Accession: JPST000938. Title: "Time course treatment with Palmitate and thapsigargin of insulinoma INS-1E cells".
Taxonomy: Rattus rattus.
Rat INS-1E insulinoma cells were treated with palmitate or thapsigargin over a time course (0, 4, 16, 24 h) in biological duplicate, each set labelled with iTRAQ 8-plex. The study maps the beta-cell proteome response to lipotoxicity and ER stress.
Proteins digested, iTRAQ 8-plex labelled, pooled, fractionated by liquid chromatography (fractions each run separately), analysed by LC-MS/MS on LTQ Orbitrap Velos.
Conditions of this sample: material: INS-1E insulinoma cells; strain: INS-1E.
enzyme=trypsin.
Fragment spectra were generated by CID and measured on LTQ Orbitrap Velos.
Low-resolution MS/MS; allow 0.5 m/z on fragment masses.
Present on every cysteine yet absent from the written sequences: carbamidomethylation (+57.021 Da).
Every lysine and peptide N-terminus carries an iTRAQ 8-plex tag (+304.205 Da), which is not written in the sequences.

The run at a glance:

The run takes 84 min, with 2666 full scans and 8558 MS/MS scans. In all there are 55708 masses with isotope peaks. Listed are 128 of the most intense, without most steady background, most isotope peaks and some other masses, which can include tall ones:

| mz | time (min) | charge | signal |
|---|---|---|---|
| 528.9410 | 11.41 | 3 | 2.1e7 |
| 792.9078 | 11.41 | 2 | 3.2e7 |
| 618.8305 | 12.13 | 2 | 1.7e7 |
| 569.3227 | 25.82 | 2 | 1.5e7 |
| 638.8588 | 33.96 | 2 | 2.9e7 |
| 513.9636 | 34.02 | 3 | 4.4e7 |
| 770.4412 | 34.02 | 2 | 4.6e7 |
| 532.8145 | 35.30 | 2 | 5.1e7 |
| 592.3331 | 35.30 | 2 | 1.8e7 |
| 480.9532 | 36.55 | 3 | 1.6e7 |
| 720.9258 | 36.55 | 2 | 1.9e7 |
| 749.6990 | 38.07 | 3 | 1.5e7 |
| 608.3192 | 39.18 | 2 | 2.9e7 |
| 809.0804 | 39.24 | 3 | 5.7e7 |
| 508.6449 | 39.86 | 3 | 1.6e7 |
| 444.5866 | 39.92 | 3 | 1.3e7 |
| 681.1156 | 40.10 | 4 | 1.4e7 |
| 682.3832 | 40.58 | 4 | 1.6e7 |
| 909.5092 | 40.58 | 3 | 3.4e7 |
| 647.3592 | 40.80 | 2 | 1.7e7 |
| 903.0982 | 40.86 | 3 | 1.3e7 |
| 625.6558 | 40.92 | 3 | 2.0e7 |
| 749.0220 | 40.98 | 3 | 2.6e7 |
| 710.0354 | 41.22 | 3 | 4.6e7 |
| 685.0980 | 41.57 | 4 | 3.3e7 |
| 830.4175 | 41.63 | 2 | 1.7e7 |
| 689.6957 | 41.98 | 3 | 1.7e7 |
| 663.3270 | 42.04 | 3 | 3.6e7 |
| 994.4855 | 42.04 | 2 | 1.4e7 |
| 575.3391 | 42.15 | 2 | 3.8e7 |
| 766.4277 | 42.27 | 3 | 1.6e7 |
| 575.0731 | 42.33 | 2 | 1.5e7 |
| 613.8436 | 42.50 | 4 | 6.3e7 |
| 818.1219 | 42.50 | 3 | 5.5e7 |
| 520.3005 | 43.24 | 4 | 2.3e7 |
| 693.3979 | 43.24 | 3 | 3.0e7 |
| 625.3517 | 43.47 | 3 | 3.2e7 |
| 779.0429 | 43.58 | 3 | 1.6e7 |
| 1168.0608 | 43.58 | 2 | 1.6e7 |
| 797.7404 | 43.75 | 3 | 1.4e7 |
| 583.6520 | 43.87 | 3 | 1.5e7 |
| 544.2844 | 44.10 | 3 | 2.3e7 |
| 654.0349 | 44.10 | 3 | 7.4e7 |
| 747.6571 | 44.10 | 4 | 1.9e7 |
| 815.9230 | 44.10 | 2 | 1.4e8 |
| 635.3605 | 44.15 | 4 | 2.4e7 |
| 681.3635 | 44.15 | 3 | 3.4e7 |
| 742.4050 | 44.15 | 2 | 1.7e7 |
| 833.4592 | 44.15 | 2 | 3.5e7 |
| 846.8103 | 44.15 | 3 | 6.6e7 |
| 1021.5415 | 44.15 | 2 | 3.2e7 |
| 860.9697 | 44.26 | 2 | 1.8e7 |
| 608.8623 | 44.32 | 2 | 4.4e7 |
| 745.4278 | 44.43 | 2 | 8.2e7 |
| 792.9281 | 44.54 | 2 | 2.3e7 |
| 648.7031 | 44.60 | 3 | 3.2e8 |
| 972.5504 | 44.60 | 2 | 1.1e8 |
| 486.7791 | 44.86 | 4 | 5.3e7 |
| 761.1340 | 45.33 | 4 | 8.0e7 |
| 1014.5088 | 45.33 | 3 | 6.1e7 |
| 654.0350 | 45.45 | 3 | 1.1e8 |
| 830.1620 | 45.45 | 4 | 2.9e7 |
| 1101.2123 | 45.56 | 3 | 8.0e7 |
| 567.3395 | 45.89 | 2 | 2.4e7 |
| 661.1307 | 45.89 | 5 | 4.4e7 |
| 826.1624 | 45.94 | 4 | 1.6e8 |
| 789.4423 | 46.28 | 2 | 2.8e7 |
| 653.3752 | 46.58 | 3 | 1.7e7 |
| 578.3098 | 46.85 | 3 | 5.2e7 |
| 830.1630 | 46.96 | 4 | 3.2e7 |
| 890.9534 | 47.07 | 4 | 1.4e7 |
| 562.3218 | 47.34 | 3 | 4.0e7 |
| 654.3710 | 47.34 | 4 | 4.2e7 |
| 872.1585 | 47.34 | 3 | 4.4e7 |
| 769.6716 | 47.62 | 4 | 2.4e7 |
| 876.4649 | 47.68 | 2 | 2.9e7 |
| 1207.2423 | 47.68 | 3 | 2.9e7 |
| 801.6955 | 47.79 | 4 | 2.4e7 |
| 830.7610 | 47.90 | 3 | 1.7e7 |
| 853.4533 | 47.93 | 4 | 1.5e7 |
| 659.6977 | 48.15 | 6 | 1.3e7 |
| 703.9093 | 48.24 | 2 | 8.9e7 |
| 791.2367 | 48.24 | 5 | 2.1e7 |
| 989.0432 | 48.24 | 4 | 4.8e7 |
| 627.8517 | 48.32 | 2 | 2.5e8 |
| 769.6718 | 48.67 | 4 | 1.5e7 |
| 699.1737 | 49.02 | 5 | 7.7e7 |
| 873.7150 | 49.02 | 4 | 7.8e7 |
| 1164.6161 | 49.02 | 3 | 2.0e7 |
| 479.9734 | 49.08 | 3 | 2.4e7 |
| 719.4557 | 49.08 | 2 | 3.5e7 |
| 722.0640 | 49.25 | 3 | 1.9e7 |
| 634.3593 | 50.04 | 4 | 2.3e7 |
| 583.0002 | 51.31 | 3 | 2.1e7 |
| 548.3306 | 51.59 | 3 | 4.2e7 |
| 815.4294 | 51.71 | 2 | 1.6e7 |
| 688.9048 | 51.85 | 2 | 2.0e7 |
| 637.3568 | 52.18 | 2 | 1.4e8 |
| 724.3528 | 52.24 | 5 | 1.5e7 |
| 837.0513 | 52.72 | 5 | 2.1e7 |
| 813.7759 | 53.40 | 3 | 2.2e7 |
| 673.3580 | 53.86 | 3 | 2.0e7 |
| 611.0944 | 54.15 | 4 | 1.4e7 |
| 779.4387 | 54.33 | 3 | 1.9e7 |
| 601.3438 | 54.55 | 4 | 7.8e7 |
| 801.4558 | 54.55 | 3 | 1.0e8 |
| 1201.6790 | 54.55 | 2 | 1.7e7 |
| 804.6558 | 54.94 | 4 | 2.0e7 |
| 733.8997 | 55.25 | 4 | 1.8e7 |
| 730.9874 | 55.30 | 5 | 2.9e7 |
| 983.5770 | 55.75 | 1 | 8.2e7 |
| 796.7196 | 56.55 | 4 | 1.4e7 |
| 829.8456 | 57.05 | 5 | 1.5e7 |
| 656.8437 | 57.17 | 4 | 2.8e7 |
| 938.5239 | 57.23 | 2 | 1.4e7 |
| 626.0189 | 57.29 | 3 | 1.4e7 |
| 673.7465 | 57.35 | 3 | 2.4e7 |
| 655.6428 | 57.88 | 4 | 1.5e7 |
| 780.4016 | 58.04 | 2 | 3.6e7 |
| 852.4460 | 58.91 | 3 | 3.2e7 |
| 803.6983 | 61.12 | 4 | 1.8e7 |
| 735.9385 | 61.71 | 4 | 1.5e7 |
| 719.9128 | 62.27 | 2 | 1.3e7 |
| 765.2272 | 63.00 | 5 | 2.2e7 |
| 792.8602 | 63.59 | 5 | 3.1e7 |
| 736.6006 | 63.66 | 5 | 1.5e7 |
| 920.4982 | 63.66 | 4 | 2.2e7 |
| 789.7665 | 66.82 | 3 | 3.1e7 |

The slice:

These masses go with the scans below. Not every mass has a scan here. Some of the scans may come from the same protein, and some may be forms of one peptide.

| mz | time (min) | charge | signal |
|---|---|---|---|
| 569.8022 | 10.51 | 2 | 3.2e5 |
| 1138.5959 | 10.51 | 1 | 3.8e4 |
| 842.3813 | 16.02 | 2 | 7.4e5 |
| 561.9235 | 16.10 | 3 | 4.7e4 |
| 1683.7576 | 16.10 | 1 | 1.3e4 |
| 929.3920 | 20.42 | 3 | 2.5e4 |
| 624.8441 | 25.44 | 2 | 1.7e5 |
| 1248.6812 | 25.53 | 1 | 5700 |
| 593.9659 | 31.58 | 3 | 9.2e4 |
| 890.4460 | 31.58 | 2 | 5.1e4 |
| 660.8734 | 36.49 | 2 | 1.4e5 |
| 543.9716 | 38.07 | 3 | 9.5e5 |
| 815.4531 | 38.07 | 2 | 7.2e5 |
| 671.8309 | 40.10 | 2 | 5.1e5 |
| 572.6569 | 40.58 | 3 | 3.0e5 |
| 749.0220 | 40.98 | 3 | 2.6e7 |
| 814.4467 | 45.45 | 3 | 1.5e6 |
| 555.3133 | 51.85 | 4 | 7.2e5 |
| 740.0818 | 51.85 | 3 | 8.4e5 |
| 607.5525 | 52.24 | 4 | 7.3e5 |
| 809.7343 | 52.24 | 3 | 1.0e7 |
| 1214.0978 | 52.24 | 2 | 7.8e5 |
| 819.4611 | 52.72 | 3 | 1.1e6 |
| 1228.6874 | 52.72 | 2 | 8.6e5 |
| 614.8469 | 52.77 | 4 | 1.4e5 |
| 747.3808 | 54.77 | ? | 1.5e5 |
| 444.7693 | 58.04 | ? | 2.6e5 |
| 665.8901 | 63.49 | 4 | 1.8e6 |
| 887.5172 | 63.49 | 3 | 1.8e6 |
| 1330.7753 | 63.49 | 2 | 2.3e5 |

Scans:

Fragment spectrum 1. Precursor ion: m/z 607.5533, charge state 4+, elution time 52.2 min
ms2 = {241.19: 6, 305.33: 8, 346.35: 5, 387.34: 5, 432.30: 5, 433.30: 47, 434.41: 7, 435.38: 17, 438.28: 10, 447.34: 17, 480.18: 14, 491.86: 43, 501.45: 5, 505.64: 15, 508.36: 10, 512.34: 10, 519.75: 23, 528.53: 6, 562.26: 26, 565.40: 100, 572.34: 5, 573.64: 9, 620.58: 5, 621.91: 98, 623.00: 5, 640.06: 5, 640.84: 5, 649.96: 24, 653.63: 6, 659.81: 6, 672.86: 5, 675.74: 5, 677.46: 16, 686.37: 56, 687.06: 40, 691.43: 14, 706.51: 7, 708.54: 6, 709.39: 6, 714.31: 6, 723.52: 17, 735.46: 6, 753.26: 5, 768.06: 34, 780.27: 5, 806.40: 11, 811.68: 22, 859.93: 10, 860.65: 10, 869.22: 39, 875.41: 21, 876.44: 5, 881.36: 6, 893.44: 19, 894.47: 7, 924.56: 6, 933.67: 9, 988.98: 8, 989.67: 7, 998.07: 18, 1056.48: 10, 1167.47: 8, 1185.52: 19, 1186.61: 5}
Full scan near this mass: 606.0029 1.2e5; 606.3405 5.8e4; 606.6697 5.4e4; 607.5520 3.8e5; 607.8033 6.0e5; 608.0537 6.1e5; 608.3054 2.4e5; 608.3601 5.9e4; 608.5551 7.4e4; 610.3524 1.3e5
Leading candidate: QEEDSYEIFICHANVIR
How sure: high
Protein: Serine/threonine-protein phosphatase PGAM5, mitochondrial (Pgam5, G3V9N1, Rattus norvegicus)
Ions assigned:
y3 387.34
y4 501.45
y5 572.34
y7^2 435.38
y8^2 491.86
y9^2 565.40
y10^2 621.91
y11^2 686.37
y12^2 768.06
y12^3 512.34
y13^2 811.68
y14^2 869.22
y15^2 933.67
y16^2 998.07
b1 433.30
b2 562.26
b4 806.40
b5 893.44
b5^2 447.34
b6 1056.48
b7 1185.52
b8^2 649.96
b9^2 723.52
y11-18^2 677.46
y15-18^2 924.56
y16-18^2 988.98
b5-18 875.41
b7-18 1167.47
b8-18^2 640.84
b9-18^2 714.31
b3 or y6-18 691.43
b11^2 or y14-18^2 859.93
b1 isotope 434.41
b5 isotope 894.47
b7 isotope 1186.61

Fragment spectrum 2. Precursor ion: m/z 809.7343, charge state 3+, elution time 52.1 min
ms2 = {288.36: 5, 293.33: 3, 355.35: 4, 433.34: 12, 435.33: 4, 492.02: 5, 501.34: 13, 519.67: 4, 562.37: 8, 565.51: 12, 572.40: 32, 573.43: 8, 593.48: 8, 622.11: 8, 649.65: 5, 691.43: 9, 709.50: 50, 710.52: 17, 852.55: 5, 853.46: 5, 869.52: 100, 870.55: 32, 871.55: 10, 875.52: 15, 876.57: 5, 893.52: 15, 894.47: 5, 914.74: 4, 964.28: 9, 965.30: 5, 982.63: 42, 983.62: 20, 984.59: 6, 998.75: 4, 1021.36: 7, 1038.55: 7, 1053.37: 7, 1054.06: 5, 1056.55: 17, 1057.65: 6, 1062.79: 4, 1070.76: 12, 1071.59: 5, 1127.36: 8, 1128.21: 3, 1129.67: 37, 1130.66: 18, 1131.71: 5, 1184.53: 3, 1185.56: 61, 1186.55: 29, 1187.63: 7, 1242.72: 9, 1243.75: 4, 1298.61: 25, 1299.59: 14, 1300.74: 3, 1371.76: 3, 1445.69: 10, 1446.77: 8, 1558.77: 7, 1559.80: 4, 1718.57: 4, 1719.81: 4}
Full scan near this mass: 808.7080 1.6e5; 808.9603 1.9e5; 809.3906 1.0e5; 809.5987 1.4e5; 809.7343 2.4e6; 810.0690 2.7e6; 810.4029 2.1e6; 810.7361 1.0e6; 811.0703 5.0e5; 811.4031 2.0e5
Same neutral mass as scan 1, at another charge and at about the same time. Shared peaks include that scan's b6, b7, y4, y5, y7^2, y8^2, y9^2 and y10^2.
Leading candidate: QEEDSYEIFICHANVIR
How sure: high
Protein: Serine/threonine-protein phosphatase PGAM5, mitochondrial (Pgam5, G3V9N1, Rattus norvegicus)
Ions assigned:
y2 288.36
y4 501.34
y5 572.40
y6 709.50
y6^2 355.35
y7 869.52
y7^2 435.33
y8 982.63
y8^2 492.02
y9 1129.67
y9^2 565.51
y10 1242.72
y10^2 622.11
y11 1371.76
b1 433.34
b2 562.37
b3 691.43
b5 893.52
b6 1056.55
b7 1185.56
b7^2 593.48
b8 1298.61
b9 1445.69
b10 1558.77
b13^2 964.28
b15^2 1070.76
b16^2 1127.36
y7-17 852.55
b5-18 875.52
b6-18 1038.55
y5 isotope 573.43
y6 isotope 710.52
y7 isotope 870.55
b5-18 isotope 876.57
b5 isotope 894.47
y8 isotope 983.62
b6 isotope 1057.65
y9 isotope 1130.66
b7 isotope 1186.55
y10 isotope 1243.75
b8 isotope 1299.59
b9 isotope 1446.77
b10 isotope 1559.80

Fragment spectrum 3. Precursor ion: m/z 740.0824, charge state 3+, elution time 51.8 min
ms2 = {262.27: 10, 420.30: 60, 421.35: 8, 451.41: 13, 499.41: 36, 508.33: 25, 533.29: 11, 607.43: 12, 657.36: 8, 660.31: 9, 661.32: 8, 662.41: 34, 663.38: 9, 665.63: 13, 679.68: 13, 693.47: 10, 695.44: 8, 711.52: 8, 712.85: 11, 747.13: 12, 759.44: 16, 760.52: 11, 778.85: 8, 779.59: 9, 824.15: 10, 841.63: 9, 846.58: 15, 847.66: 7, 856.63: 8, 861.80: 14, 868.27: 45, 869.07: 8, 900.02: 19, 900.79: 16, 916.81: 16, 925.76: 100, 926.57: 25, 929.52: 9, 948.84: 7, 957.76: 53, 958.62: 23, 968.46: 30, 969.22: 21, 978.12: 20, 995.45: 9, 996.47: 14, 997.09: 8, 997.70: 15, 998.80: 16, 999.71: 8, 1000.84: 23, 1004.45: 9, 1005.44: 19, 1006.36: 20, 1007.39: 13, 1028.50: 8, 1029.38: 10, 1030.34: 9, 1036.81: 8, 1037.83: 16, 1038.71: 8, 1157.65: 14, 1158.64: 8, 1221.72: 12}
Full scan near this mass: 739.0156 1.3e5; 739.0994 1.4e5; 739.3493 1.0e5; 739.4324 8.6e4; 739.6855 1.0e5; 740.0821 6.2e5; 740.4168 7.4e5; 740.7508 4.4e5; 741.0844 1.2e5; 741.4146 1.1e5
Leading candidate: DLEALM(ox)LDRSFVGK
How sure: high
Protein: Phosphoglucomutase-1 (Pgm1, P38652, Rattus norvegicus)
Ions assigned:
y1 451.41
y2 508.33
y3 607.43
y5 841.63
y6 997.70
y6^2 499.41
y11^2 778.85
y13^2 900.02
b1 420.30
b2 533.29
b3 662.41
b5 846.58
b8 1221.72
b3 isotope 663.38
b5 isotope 847.66

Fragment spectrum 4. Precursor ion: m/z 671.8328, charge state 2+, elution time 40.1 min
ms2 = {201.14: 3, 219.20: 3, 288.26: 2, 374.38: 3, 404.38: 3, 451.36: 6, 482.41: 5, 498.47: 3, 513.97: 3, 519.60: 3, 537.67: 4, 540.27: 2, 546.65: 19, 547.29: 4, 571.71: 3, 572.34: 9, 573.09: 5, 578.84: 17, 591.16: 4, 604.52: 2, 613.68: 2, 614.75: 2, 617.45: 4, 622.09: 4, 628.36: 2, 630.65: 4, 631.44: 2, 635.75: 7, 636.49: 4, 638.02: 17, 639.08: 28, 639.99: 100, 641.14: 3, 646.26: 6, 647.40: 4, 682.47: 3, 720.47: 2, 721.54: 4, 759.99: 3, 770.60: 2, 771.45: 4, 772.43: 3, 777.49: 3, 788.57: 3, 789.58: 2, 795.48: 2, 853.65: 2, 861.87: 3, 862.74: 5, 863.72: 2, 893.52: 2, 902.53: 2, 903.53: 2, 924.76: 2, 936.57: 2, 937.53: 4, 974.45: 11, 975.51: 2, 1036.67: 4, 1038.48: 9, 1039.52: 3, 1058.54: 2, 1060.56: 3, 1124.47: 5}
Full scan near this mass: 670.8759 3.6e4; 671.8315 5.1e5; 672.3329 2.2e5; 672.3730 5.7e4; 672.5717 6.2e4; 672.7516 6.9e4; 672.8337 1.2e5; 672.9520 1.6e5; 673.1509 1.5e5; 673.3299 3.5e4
Leading candidate: none found

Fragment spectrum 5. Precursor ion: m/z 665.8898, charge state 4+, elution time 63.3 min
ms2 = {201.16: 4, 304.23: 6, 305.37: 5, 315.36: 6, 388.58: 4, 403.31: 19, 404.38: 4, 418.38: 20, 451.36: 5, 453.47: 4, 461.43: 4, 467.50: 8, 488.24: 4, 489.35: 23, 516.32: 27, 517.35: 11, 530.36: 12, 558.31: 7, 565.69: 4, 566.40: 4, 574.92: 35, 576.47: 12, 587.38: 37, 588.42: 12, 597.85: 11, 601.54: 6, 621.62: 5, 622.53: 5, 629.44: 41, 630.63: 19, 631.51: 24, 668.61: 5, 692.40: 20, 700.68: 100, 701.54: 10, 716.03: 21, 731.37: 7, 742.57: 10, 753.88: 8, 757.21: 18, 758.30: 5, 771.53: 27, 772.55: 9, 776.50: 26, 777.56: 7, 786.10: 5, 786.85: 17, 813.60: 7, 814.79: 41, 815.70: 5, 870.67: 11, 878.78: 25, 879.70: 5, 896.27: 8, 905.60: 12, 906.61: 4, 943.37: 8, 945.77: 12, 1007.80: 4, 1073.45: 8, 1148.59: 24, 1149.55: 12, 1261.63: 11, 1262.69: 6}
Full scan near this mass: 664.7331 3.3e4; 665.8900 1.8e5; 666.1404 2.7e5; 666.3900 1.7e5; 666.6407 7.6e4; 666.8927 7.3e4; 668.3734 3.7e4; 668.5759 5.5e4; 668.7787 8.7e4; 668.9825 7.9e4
Leading candidate: LASAEEQDLPKVLAAIVER
How sure: high
Protein: Phosphoacetylglucosamine mutase (Pgm3, A6I1U8, Rattus norvegicus)
Ions assigned:
y2 304.23
y3 403.31
y4 516.32
y5 587.38
y7 771.53
y8 870.67
y10^2 700.68
y11^2 757.21
y12^2 814.79
y13^2 878.78
y14^2 943.37
y15^2 1007.80
b1 418.38
b2 489.35
b3 576.47
b5 776.50
b6 905.60
b8 1148.59
b8^2 574.92
b9 1261.63
b9^2 631.51
b11^2 896.27
b12^2 945.77
b15^2 1073.45
b3-18 558.31
a2 461.43
y14^3 or b4-18 629.44
y3 isotope 404.38
y4 isotope 517.35
y5 isotope 588.42
y7 isotope 772.55
b5 isotope 777.56
b6 isotope 906.61
b8 isotope 1149.55
b9 isotope 1262.69

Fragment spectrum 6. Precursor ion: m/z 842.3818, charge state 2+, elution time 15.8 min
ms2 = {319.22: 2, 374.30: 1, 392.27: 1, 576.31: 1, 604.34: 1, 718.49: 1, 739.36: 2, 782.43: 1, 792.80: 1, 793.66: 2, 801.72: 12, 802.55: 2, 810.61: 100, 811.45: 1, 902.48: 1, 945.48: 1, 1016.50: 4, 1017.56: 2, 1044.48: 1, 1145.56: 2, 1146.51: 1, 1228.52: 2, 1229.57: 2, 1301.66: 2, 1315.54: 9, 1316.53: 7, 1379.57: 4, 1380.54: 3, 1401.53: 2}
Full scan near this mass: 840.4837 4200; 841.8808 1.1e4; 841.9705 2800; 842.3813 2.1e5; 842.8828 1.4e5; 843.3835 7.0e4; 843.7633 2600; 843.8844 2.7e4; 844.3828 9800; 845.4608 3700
Leading candidate: SM(ox)ENYYQESGR
How sure: fairly high
Protein: ATP-dependent DNA helicase Q1 (Recql, Q6AYJ1, Rattus norvegicus)
Ions assigned:
y3 319.22
y6 739.36
y8 1016.50
b1 392.27
b4 782.43
b5 945.48
y8 isotope 1017.56

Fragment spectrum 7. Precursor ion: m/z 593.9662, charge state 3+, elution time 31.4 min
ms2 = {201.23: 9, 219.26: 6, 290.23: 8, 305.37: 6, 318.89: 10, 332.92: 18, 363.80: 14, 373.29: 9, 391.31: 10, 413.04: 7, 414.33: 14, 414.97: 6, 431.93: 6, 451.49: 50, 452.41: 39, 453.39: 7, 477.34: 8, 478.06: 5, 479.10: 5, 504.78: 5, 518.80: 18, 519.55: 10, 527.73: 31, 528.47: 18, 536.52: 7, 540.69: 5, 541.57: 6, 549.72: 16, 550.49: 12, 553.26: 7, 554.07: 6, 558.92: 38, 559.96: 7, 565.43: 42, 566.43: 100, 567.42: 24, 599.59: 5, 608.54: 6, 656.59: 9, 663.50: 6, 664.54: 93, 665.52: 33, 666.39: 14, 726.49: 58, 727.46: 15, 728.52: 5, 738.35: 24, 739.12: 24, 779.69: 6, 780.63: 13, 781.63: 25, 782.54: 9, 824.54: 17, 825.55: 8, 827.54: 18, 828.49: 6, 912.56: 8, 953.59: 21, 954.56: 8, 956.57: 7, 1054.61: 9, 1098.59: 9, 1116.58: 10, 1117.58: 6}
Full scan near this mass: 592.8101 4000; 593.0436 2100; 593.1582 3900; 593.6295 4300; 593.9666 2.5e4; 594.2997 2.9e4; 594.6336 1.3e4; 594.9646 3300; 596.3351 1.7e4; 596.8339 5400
Leading candidate: M(ox)LVCETCDK
How sure: high
Protein: Histone-lysine N-methyltransferase 2D (Kmt2d, A0A0G2JVD6, Rattus norvegicus)
Ions assigned:
y1 451.49
y2 566.43
y3 726.49
y3^2 363.80
y4 827.54
y4^2 414.33
y5 956.57
y5^2 479.10
y6 1116.58
y6^2 558.92
y7^2 608.54
b2 565.43
b3 664.54
b3^2 332.92
b4 824.54
b4^2 413.04
b5 953.59
b5^2 477.34
b6 1054.61
b6^2 527.73
y6-18 1098.59
b8-18^2 or y8-17^2 656.59
y2 isotope 567.42
y3 isotope 727.46
b4 isotope 825.55
y4 isotope 828.49
b5 isotope 954.56
y6 isotope 1117.58

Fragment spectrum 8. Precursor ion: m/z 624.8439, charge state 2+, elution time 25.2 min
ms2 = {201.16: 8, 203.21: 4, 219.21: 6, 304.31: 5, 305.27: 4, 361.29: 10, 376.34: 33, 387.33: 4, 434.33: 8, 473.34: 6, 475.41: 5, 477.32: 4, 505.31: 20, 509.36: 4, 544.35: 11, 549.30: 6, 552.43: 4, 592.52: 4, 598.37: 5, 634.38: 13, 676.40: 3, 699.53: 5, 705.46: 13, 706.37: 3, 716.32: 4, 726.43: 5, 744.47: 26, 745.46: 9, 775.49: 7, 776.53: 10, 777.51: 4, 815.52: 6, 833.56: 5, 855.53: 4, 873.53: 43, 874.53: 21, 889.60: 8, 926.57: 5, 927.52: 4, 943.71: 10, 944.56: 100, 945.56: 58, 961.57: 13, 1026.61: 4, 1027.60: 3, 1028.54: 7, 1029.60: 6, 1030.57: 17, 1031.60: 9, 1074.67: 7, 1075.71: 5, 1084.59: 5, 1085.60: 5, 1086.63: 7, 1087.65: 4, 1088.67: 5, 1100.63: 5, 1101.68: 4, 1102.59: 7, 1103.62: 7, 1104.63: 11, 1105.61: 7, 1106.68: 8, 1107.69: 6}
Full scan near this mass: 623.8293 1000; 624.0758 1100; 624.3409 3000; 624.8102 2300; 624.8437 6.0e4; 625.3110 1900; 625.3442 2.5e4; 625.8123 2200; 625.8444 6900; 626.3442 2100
Leading candidate: AEEAAGQLR
How sure: high
Protein: Retinol dehydrogenase 14 (Rdh14, A6HAN7, Rattus norvegicus)
Ions assigned:
y4 473.34
y5 544.35
y7 744.47
y8 873.53
b1 376.34
b2 505.31
b3 634.38
b4 705.46
b5 776.53
b6 833.56
b7 961.57
b8 1074.67
y6-17 598.37
y7-18 726.43
y8-18 855.53
b6-18 815.52
b7-17 944.56
a2 477.32
b4 isotope 706.37
y7 isotope 745.46
b5 isotope 777.51
y8 isotope 874.53
b7-17 isotope 945.56
b8 isotope 1075.71

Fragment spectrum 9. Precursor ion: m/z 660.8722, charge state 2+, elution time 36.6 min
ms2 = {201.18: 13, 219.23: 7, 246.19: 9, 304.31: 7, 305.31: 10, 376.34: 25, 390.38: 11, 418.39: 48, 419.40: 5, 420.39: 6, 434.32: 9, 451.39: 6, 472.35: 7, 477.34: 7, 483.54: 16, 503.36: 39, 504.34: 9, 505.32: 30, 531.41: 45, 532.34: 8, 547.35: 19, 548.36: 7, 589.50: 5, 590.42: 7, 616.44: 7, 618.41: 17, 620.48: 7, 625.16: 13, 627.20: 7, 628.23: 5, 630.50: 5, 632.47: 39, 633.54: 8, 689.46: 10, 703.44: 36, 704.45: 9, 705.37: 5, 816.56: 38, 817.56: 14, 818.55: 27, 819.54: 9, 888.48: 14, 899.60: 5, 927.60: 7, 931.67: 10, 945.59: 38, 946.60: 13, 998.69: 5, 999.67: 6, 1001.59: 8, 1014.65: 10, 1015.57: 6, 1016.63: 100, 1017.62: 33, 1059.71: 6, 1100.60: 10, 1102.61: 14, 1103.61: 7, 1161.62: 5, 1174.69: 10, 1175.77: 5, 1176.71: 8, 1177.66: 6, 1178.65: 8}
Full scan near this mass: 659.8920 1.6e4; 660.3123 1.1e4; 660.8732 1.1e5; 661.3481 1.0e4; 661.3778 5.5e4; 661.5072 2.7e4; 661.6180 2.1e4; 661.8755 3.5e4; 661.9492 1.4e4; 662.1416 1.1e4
Leading candidate: AEIAEIQSR
How sure: high
Protein: RalA-binding protein 1 (Ralbp1, Q62796, Rattus norvegicus)
Ions assigned:
y3 390.38
y4 503.36
y5 632.47
y6 703.44
y7 816.56
y8 945.59
b1 376.34
b2 505.32
b3 618.41
b4 689.46
b5 818.55
b6 931.67
b7 1059.71
y8-18 927.60
a2 477.34
a3 590.42
y4 isotope 504.34
y5 isotope 633.54
y6 isotope 704.45
y7 isotope 817.56
b5 isotope 819.54
y8 isotope 946.60

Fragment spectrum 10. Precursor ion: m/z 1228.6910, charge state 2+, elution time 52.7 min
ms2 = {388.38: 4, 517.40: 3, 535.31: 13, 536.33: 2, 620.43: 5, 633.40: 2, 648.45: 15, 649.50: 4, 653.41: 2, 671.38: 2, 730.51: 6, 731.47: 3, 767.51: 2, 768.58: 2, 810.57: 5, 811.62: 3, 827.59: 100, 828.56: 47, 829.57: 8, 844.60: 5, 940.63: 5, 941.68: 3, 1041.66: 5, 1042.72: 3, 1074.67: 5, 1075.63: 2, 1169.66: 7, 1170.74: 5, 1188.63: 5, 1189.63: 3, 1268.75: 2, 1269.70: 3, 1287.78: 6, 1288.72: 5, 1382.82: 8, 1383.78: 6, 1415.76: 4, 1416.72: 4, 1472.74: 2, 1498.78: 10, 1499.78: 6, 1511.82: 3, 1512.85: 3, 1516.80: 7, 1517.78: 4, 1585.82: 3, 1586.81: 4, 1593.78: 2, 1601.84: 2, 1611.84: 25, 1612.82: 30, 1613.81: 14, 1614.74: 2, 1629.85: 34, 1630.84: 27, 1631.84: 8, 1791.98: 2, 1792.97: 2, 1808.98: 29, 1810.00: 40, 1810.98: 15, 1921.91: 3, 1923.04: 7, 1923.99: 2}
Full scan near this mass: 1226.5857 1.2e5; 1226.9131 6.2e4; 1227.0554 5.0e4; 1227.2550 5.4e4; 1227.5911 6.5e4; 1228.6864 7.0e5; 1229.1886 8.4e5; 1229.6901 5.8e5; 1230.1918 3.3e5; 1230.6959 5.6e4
Leading candidate: TELPVTENVQTIPPPYVVR
How sure: high
Protein: BRISC and BRCA1-A complex member 1 (Babam1, Q5XIJ6, Rattus norvegicus)
Ions assigned:
y4 536.33
y5 633.40
y6 730.51
y7 827.59
y8 940.63
y9 1041.66
y10 1169.66
y11 1268.75
y12 1382.82
y13 1511.82
y14 1612.82
y16 1808.98
b2 535.31
b3 648.45
b5 844.60
b7 1074.67
b8 1188.63
b9 1287.78
b10 1415.76
b11 1516.80
b12 1629.85
y16-17 1791.98
b2-18 517.40
b9-18 1269.70
b11-18 1498.78
b12-18 1611.84
a3 620.43
b3 isotope 649.50
y6 isotope 731.47
y7 isotope 828.56
y8 isotope 941.68
y9 isotope 1042.72
b7 isotope 1075.63
b8 isotope 1189.63
b9 isotope 1288.72
y12 isotope 1383.78
b10 isotope 1416.72
b11 isotope 1517.78
y14 isotope 1613.81
b12 isotope 1630.84
y16-17 isotope 1792.97

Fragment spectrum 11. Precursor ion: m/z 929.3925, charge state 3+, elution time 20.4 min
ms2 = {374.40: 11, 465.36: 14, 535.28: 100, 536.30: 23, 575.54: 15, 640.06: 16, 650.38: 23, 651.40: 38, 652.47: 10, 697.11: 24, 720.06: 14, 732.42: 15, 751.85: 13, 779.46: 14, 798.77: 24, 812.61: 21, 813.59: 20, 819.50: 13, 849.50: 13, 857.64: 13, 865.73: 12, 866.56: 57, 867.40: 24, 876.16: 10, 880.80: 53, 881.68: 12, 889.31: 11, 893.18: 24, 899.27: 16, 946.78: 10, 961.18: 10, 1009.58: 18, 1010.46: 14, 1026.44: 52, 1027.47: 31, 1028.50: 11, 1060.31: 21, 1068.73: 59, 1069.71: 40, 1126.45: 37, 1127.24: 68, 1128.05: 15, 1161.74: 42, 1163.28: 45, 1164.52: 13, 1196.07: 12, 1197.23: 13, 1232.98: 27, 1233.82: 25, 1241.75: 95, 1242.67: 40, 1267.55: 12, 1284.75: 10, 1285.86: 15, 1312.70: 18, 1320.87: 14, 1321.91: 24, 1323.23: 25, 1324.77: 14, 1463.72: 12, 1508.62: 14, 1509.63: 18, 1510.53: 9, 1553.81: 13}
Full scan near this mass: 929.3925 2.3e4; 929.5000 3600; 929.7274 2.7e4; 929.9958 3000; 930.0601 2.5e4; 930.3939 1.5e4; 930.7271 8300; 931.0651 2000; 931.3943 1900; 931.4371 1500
Leading candidate: CGEVRNEENACHCSEDCLSR
How sure: high
Protein: Autotaxin (Enpp2, Q64610, Rattus norvegicus)
Ions assigned:
y4 535.28
y5 650.38
y6 779.46
y7 866.56
y8 1026.44
y9 1163.28
y12 1508.62
y13^2 819.50
y17^2 1068.73
y19^2 1161.74
b1 465.36
b3 651.40
b7^2 575.54
b8^2 640.06
b9^2 697.11
b10 1463.72
b11^2 812.61
b12^2 880.80
b13^2 961.18
b16^2 1126.45
b10^2 or b4-18 732.42
y4 isotope 536.30
b3 isotope 652.47
y7 isotope 867.40
y8 isotope 1027.47

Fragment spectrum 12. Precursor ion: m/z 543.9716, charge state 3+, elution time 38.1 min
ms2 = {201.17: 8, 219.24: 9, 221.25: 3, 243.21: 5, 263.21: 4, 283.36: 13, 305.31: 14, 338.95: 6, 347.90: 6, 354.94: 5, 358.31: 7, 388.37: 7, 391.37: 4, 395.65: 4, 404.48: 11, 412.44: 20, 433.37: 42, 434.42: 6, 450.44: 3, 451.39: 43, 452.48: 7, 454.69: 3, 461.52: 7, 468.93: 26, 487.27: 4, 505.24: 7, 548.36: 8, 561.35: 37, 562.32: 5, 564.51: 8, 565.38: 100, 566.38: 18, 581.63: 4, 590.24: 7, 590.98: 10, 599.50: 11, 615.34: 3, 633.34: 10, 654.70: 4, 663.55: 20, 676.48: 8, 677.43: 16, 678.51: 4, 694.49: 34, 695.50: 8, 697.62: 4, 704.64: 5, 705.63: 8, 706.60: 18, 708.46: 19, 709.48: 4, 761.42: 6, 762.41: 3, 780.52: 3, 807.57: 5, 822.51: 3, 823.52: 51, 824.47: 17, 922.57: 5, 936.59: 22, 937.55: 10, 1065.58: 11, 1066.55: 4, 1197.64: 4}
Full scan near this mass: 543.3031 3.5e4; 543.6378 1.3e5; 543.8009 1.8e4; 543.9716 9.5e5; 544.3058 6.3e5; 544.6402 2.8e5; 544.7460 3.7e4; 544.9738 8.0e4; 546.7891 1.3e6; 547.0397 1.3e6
Leading candidate: QQFDLENK
How sure: high
Protein: Phosphoglucomutase-1 (Pgm1, P38652, Rattus norvegicus)
Ions assigned:
y1 451.39
y2 565.38
y2^2 283.36
y3 694.49
y3^2 347.90
y4 807.57
y4^2 404.48
y5 922.57
y7 1197.64
y7^2 599.50
b1 433.37
b2 561.35
b3 708.46
b4 823.52
b4^2 412.44
b5 936.59
b5^2 468.93
b6 1065.58
y2-17 548.36
y3-18 676.48
y3-17 677.43
y1 isotope 452.48
b2 isotope 562.32
y2 isotope 566.38
y3-17 isotope 678.51
y3 isotope 695.50
b3 isotope 709.48
b4 isotope 824.47
b5 isotope 937.55
b6 isotope 1066.55

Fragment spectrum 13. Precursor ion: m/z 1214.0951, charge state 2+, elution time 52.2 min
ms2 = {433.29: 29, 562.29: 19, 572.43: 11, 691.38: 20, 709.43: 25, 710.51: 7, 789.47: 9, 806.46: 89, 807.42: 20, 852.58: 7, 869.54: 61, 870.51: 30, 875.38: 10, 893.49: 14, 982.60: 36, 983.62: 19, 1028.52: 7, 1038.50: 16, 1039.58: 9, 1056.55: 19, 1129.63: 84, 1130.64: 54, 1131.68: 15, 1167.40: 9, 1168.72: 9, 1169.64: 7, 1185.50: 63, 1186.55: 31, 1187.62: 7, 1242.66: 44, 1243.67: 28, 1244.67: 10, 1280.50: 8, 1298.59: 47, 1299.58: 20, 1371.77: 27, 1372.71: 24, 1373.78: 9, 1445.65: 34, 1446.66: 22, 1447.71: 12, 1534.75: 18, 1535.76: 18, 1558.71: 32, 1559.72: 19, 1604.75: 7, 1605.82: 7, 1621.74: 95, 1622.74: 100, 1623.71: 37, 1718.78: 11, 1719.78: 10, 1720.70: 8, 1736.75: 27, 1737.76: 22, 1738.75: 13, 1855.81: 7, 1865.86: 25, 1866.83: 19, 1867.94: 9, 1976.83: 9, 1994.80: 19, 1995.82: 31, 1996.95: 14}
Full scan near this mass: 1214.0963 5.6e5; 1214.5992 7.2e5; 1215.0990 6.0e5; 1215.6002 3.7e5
The same neutral mass as scan 2, at another charge and at about the same time. Shared peaks include that scan's b10, y5, y6, y7, y8, y9, y10 and y11.
Leading candidate: QEEDSYEIFICHANVIR
How sure: high
Protein: Serine/threonine-protein phosphatase PGAM5, mitochondrial (Pgam5, G3V9N1, Rattus norvegicus)
Ions assigned:
y5 572.43
y6 709.43
y7 869.54
y8 982.60
y9 1129.63
y10 1242.66
y11 1371.77
y12 1534.75
y13 1621.74
y14 1736.75
y15 1865.86
y16 1994.80
b1 433.29
b2 562.29
b3 691.38
b4 806.46
b5 893.49
b6 1056.55
b7 1185.50
b8 1298.59
b9 1445.65
b10 1558.71
b11 1718.78
b12 1855.81
y7-17 852.58
y13-17 1604.75
y16-18 1976.83
b4-17 789.47
b5-18 875.38
b6-18 1038.50
b7-18 1167.40
b8-18 1280.50
a6 1028.52
y6 isotope 710.51
b4 isotope 807.42
y7 isotope 870.51
y8 isotope 983.62
b6-18 isotope 1039.58
y9 isotope 1130.64
b7 isotope 1186.55
y10 isotope 1243.67
b8 isotope 1299.58
y11 isotope 1372.71
b9 isotope 1446.66
y12 isotope 1535.76
b10 isotope 1559.72
y13-17 isotope 1605.82
y13 isotope 1622.74
y14 isotope 1737.76
y15 isotope 1866.83

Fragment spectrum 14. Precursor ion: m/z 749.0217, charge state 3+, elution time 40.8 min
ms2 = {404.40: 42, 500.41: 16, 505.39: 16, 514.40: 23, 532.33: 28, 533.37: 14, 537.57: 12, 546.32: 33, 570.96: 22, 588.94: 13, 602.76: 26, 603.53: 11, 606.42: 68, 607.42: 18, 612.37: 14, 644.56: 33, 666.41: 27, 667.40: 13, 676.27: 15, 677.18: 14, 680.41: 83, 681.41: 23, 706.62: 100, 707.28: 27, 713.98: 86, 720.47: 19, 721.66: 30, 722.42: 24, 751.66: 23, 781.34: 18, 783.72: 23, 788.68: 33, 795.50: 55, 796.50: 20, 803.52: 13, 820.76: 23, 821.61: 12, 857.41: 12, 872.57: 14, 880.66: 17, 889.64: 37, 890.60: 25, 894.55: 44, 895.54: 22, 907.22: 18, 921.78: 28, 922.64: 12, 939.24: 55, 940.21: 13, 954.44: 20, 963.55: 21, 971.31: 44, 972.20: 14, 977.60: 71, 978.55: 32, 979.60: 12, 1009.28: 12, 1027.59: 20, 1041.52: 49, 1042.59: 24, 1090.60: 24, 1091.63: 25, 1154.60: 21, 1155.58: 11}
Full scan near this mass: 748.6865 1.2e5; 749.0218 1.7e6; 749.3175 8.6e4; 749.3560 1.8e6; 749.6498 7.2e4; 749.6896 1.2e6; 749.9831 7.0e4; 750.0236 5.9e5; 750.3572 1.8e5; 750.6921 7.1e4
Leading candidate: VSDNM(ox)SHLM(ox)VDFTQER
How sure: high
Protein: Fibronectin type III and SPRY domain-containing protein 1 (Fsd1, A0A9K3Y875, Rattus norvegicus)
Ions assigned:
y4 533.37
y5 680.41
y6 795.50
y7 894.55
y8 1041.52
y9 1154.60
y13^2 820.76
y15^2 921.78
b1 404.40
b3 606.42
b4 720.47
b7 1091.63
b7^2 546.32
b11^2 783.72
b14^2 971.31
b3 isotope 607.42
y5 isotope 681.41
y6 isotope 796.50
y7 isotope 895.54
y8 isotope 1042.59
y9 isotope 1155.58

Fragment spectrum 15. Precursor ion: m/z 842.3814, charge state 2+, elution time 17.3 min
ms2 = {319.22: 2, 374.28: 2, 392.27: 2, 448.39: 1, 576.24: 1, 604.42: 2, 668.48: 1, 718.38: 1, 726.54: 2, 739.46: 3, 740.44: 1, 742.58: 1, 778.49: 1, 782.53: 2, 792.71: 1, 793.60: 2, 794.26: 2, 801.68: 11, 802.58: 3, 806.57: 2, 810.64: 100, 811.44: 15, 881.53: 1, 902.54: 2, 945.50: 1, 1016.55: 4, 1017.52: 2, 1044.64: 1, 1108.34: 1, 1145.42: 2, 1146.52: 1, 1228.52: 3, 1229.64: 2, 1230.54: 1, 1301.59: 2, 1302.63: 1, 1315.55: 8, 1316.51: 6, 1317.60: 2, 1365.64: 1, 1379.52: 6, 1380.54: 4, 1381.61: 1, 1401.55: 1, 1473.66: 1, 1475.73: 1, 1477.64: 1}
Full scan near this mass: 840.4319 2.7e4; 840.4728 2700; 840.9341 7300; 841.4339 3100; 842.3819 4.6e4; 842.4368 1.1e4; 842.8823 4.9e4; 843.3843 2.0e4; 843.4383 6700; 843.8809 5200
The same precursor as scan 6, but 2 min later. The peaks in common include scan 6's y3, y6 and y8.
Leading candidate: SM(ox)ENYYQESGR
How sure: fairly high
Protein: ATP-dependent DNA helicase Q1 (Recql, Q6AYJ1, Rattus norvegicus)
Ions assigned:
y3 319.22
y6 739.46
y7 902.54
y8 1016.55
y9 1145.42
y6 isotope 740.44
y8 isotope 1017.52
y9 isotope 1146.52

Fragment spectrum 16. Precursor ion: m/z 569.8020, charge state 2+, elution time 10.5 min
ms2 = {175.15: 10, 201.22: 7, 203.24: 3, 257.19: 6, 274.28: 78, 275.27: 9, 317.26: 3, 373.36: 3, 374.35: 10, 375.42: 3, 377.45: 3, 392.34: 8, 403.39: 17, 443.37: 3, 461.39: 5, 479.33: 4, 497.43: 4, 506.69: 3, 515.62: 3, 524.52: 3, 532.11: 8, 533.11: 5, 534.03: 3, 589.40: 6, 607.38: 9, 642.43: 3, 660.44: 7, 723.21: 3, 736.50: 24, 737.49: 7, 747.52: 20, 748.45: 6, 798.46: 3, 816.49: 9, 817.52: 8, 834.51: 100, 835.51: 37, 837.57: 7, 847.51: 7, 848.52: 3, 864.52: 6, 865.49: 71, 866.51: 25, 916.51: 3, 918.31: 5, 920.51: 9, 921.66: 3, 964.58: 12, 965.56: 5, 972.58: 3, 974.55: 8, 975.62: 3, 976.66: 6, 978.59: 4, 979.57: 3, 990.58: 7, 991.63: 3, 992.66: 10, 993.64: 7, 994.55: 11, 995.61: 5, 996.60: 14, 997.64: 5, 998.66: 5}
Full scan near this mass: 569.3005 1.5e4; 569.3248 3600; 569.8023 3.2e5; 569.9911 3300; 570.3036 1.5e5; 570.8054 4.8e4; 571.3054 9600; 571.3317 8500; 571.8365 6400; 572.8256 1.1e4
Leading candidate: SSQEEVR
How sure: high
Protein: Heterogeneous nuclear ribonucleoprotein F (Hnrnpf, Q794E4, Rattus norvegicus)
Ions assigned:
y1 175.15
y2 274.28
y3 403.39
y5 660.44
y6 747.52
y6^2 374.35
b1 392.34
b2 479.33
b3 607.38
b4 736.50
b5 865.49
b6 964.58
y5-18 642.43
b2-18 461.39
b3-18 589.40
b5-18 847.51
b4 isotope 737.49
y6 isotope 748.45
b5 isotope 866.51
b6 isotope 965.56

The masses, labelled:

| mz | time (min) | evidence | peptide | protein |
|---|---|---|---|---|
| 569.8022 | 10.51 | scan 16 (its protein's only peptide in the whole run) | SSQEEVR | Hnrnpf (rests on one peptide) |
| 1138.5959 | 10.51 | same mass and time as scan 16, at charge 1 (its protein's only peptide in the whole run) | SSQEEVR | Hnrnpf (rests on one peptide) |
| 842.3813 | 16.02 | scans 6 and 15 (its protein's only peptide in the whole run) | SM(ox)ENYYQESGR | Recql (rests on one peptide) |
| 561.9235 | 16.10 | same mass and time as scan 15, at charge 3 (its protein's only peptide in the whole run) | SM(ox)ENYYQESGR | Recql (rests on one peptide) |
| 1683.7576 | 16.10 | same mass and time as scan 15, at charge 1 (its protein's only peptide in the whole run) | SM(ox)ENYYQESGR | Recql (rests on one peptide) |
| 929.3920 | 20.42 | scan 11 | CGEVRNEENACHCSEDCLSR | Enpp2 |
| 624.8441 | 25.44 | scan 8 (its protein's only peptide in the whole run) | AEEAAGQLR | Rdh14 (rests on one peptide) |
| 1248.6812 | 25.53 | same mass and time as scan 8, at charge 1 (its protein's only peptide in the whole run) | AEEAAGQLR | Rdh14 (rests on one peptide) |
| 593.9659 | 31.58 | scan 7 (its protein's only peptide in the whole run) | M(ox)LVCETCDK | Kmt2d (rests on one peptide) |
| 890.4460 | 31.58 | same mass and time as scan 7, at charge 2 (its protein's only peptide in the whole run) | M(ox)LVCETCDK | Kmt2d (rests on one peptide) |
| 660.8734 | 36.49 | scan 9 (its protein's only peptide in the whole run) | AEIAEIQSR | Ralbp1 (rests on one peptide) |
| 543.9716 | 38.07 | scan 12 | QQFDLENK | Pgm1 |
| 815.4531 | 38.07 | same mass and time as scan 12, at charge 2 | QQFDLENK | Pgm1 |
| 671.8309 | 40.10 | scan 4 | not assigned | - |
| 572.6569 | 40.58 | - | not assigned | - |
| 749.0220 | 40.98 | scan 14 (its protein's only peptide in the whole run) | VSDNM(ox)SHLM(ox)VDFTQER | Fsd1 (rests on one peptide) |
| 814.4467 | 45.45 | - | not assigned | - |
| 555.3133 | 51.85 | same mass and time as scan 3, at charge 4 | DLEALM(ox)LDRSFVGK | Pgm1 |
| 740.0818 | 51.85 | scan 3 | DLEALM(ox)LDRSFVGK | Pgm1 |
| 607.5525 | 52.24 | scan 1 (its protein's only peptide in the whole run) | QEEDSYEIFICHANVIR | Pgam5 (rests on one peptide) |
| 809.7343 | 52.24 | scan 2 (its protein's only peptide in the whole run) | QEEDSYEIFICHANVIR | Pgam5 (rests on one peptide) |
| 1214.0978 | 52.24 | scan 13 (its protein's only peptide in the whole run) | QEEDSYEIFICHANVIR | Pgam5 (rests on one peptide) |
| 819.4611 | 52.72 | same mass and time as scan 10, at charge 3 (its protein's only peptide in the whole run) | TELPVTENVQTIPPPYVVR | Babam1 (rests on one peptide) |
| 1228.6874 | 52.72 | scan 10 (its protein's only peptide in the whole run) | TELPVTENVQTIPPPYVVR | Babam1 (rests on one peptide) |
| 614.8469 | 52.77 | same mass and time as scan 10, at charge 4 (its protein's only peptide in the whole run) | TELPVTENVQTIPPPYVVR | Babam1 (rests on one peptide) |
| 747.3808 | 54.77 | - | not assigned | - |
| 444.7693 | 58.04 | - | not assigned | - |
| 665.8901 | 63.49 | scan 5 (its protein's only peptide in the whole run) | LASAEEQDLPKVLAAIVER | Pgm3 (rests on one peptide) |
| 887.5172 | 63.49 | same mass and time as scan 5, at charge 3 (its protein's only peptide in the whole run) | LASAEEQDLPKVLAAIVER | Pgm3 (rests on one peptide) |
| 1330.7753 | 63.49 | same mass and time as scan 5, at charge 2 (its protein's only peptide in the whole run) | LASAEEQDLPKVLAAIVER | Pgm3 (rests on one peptide) |

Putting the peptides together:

- Scans 3 and 12: 2 peptides of Phosphoglucomutase-1 (Pgm1, P38652, Rattus norvegicus). These scans cover residues 173-180 and 444-457 of its 562 residues.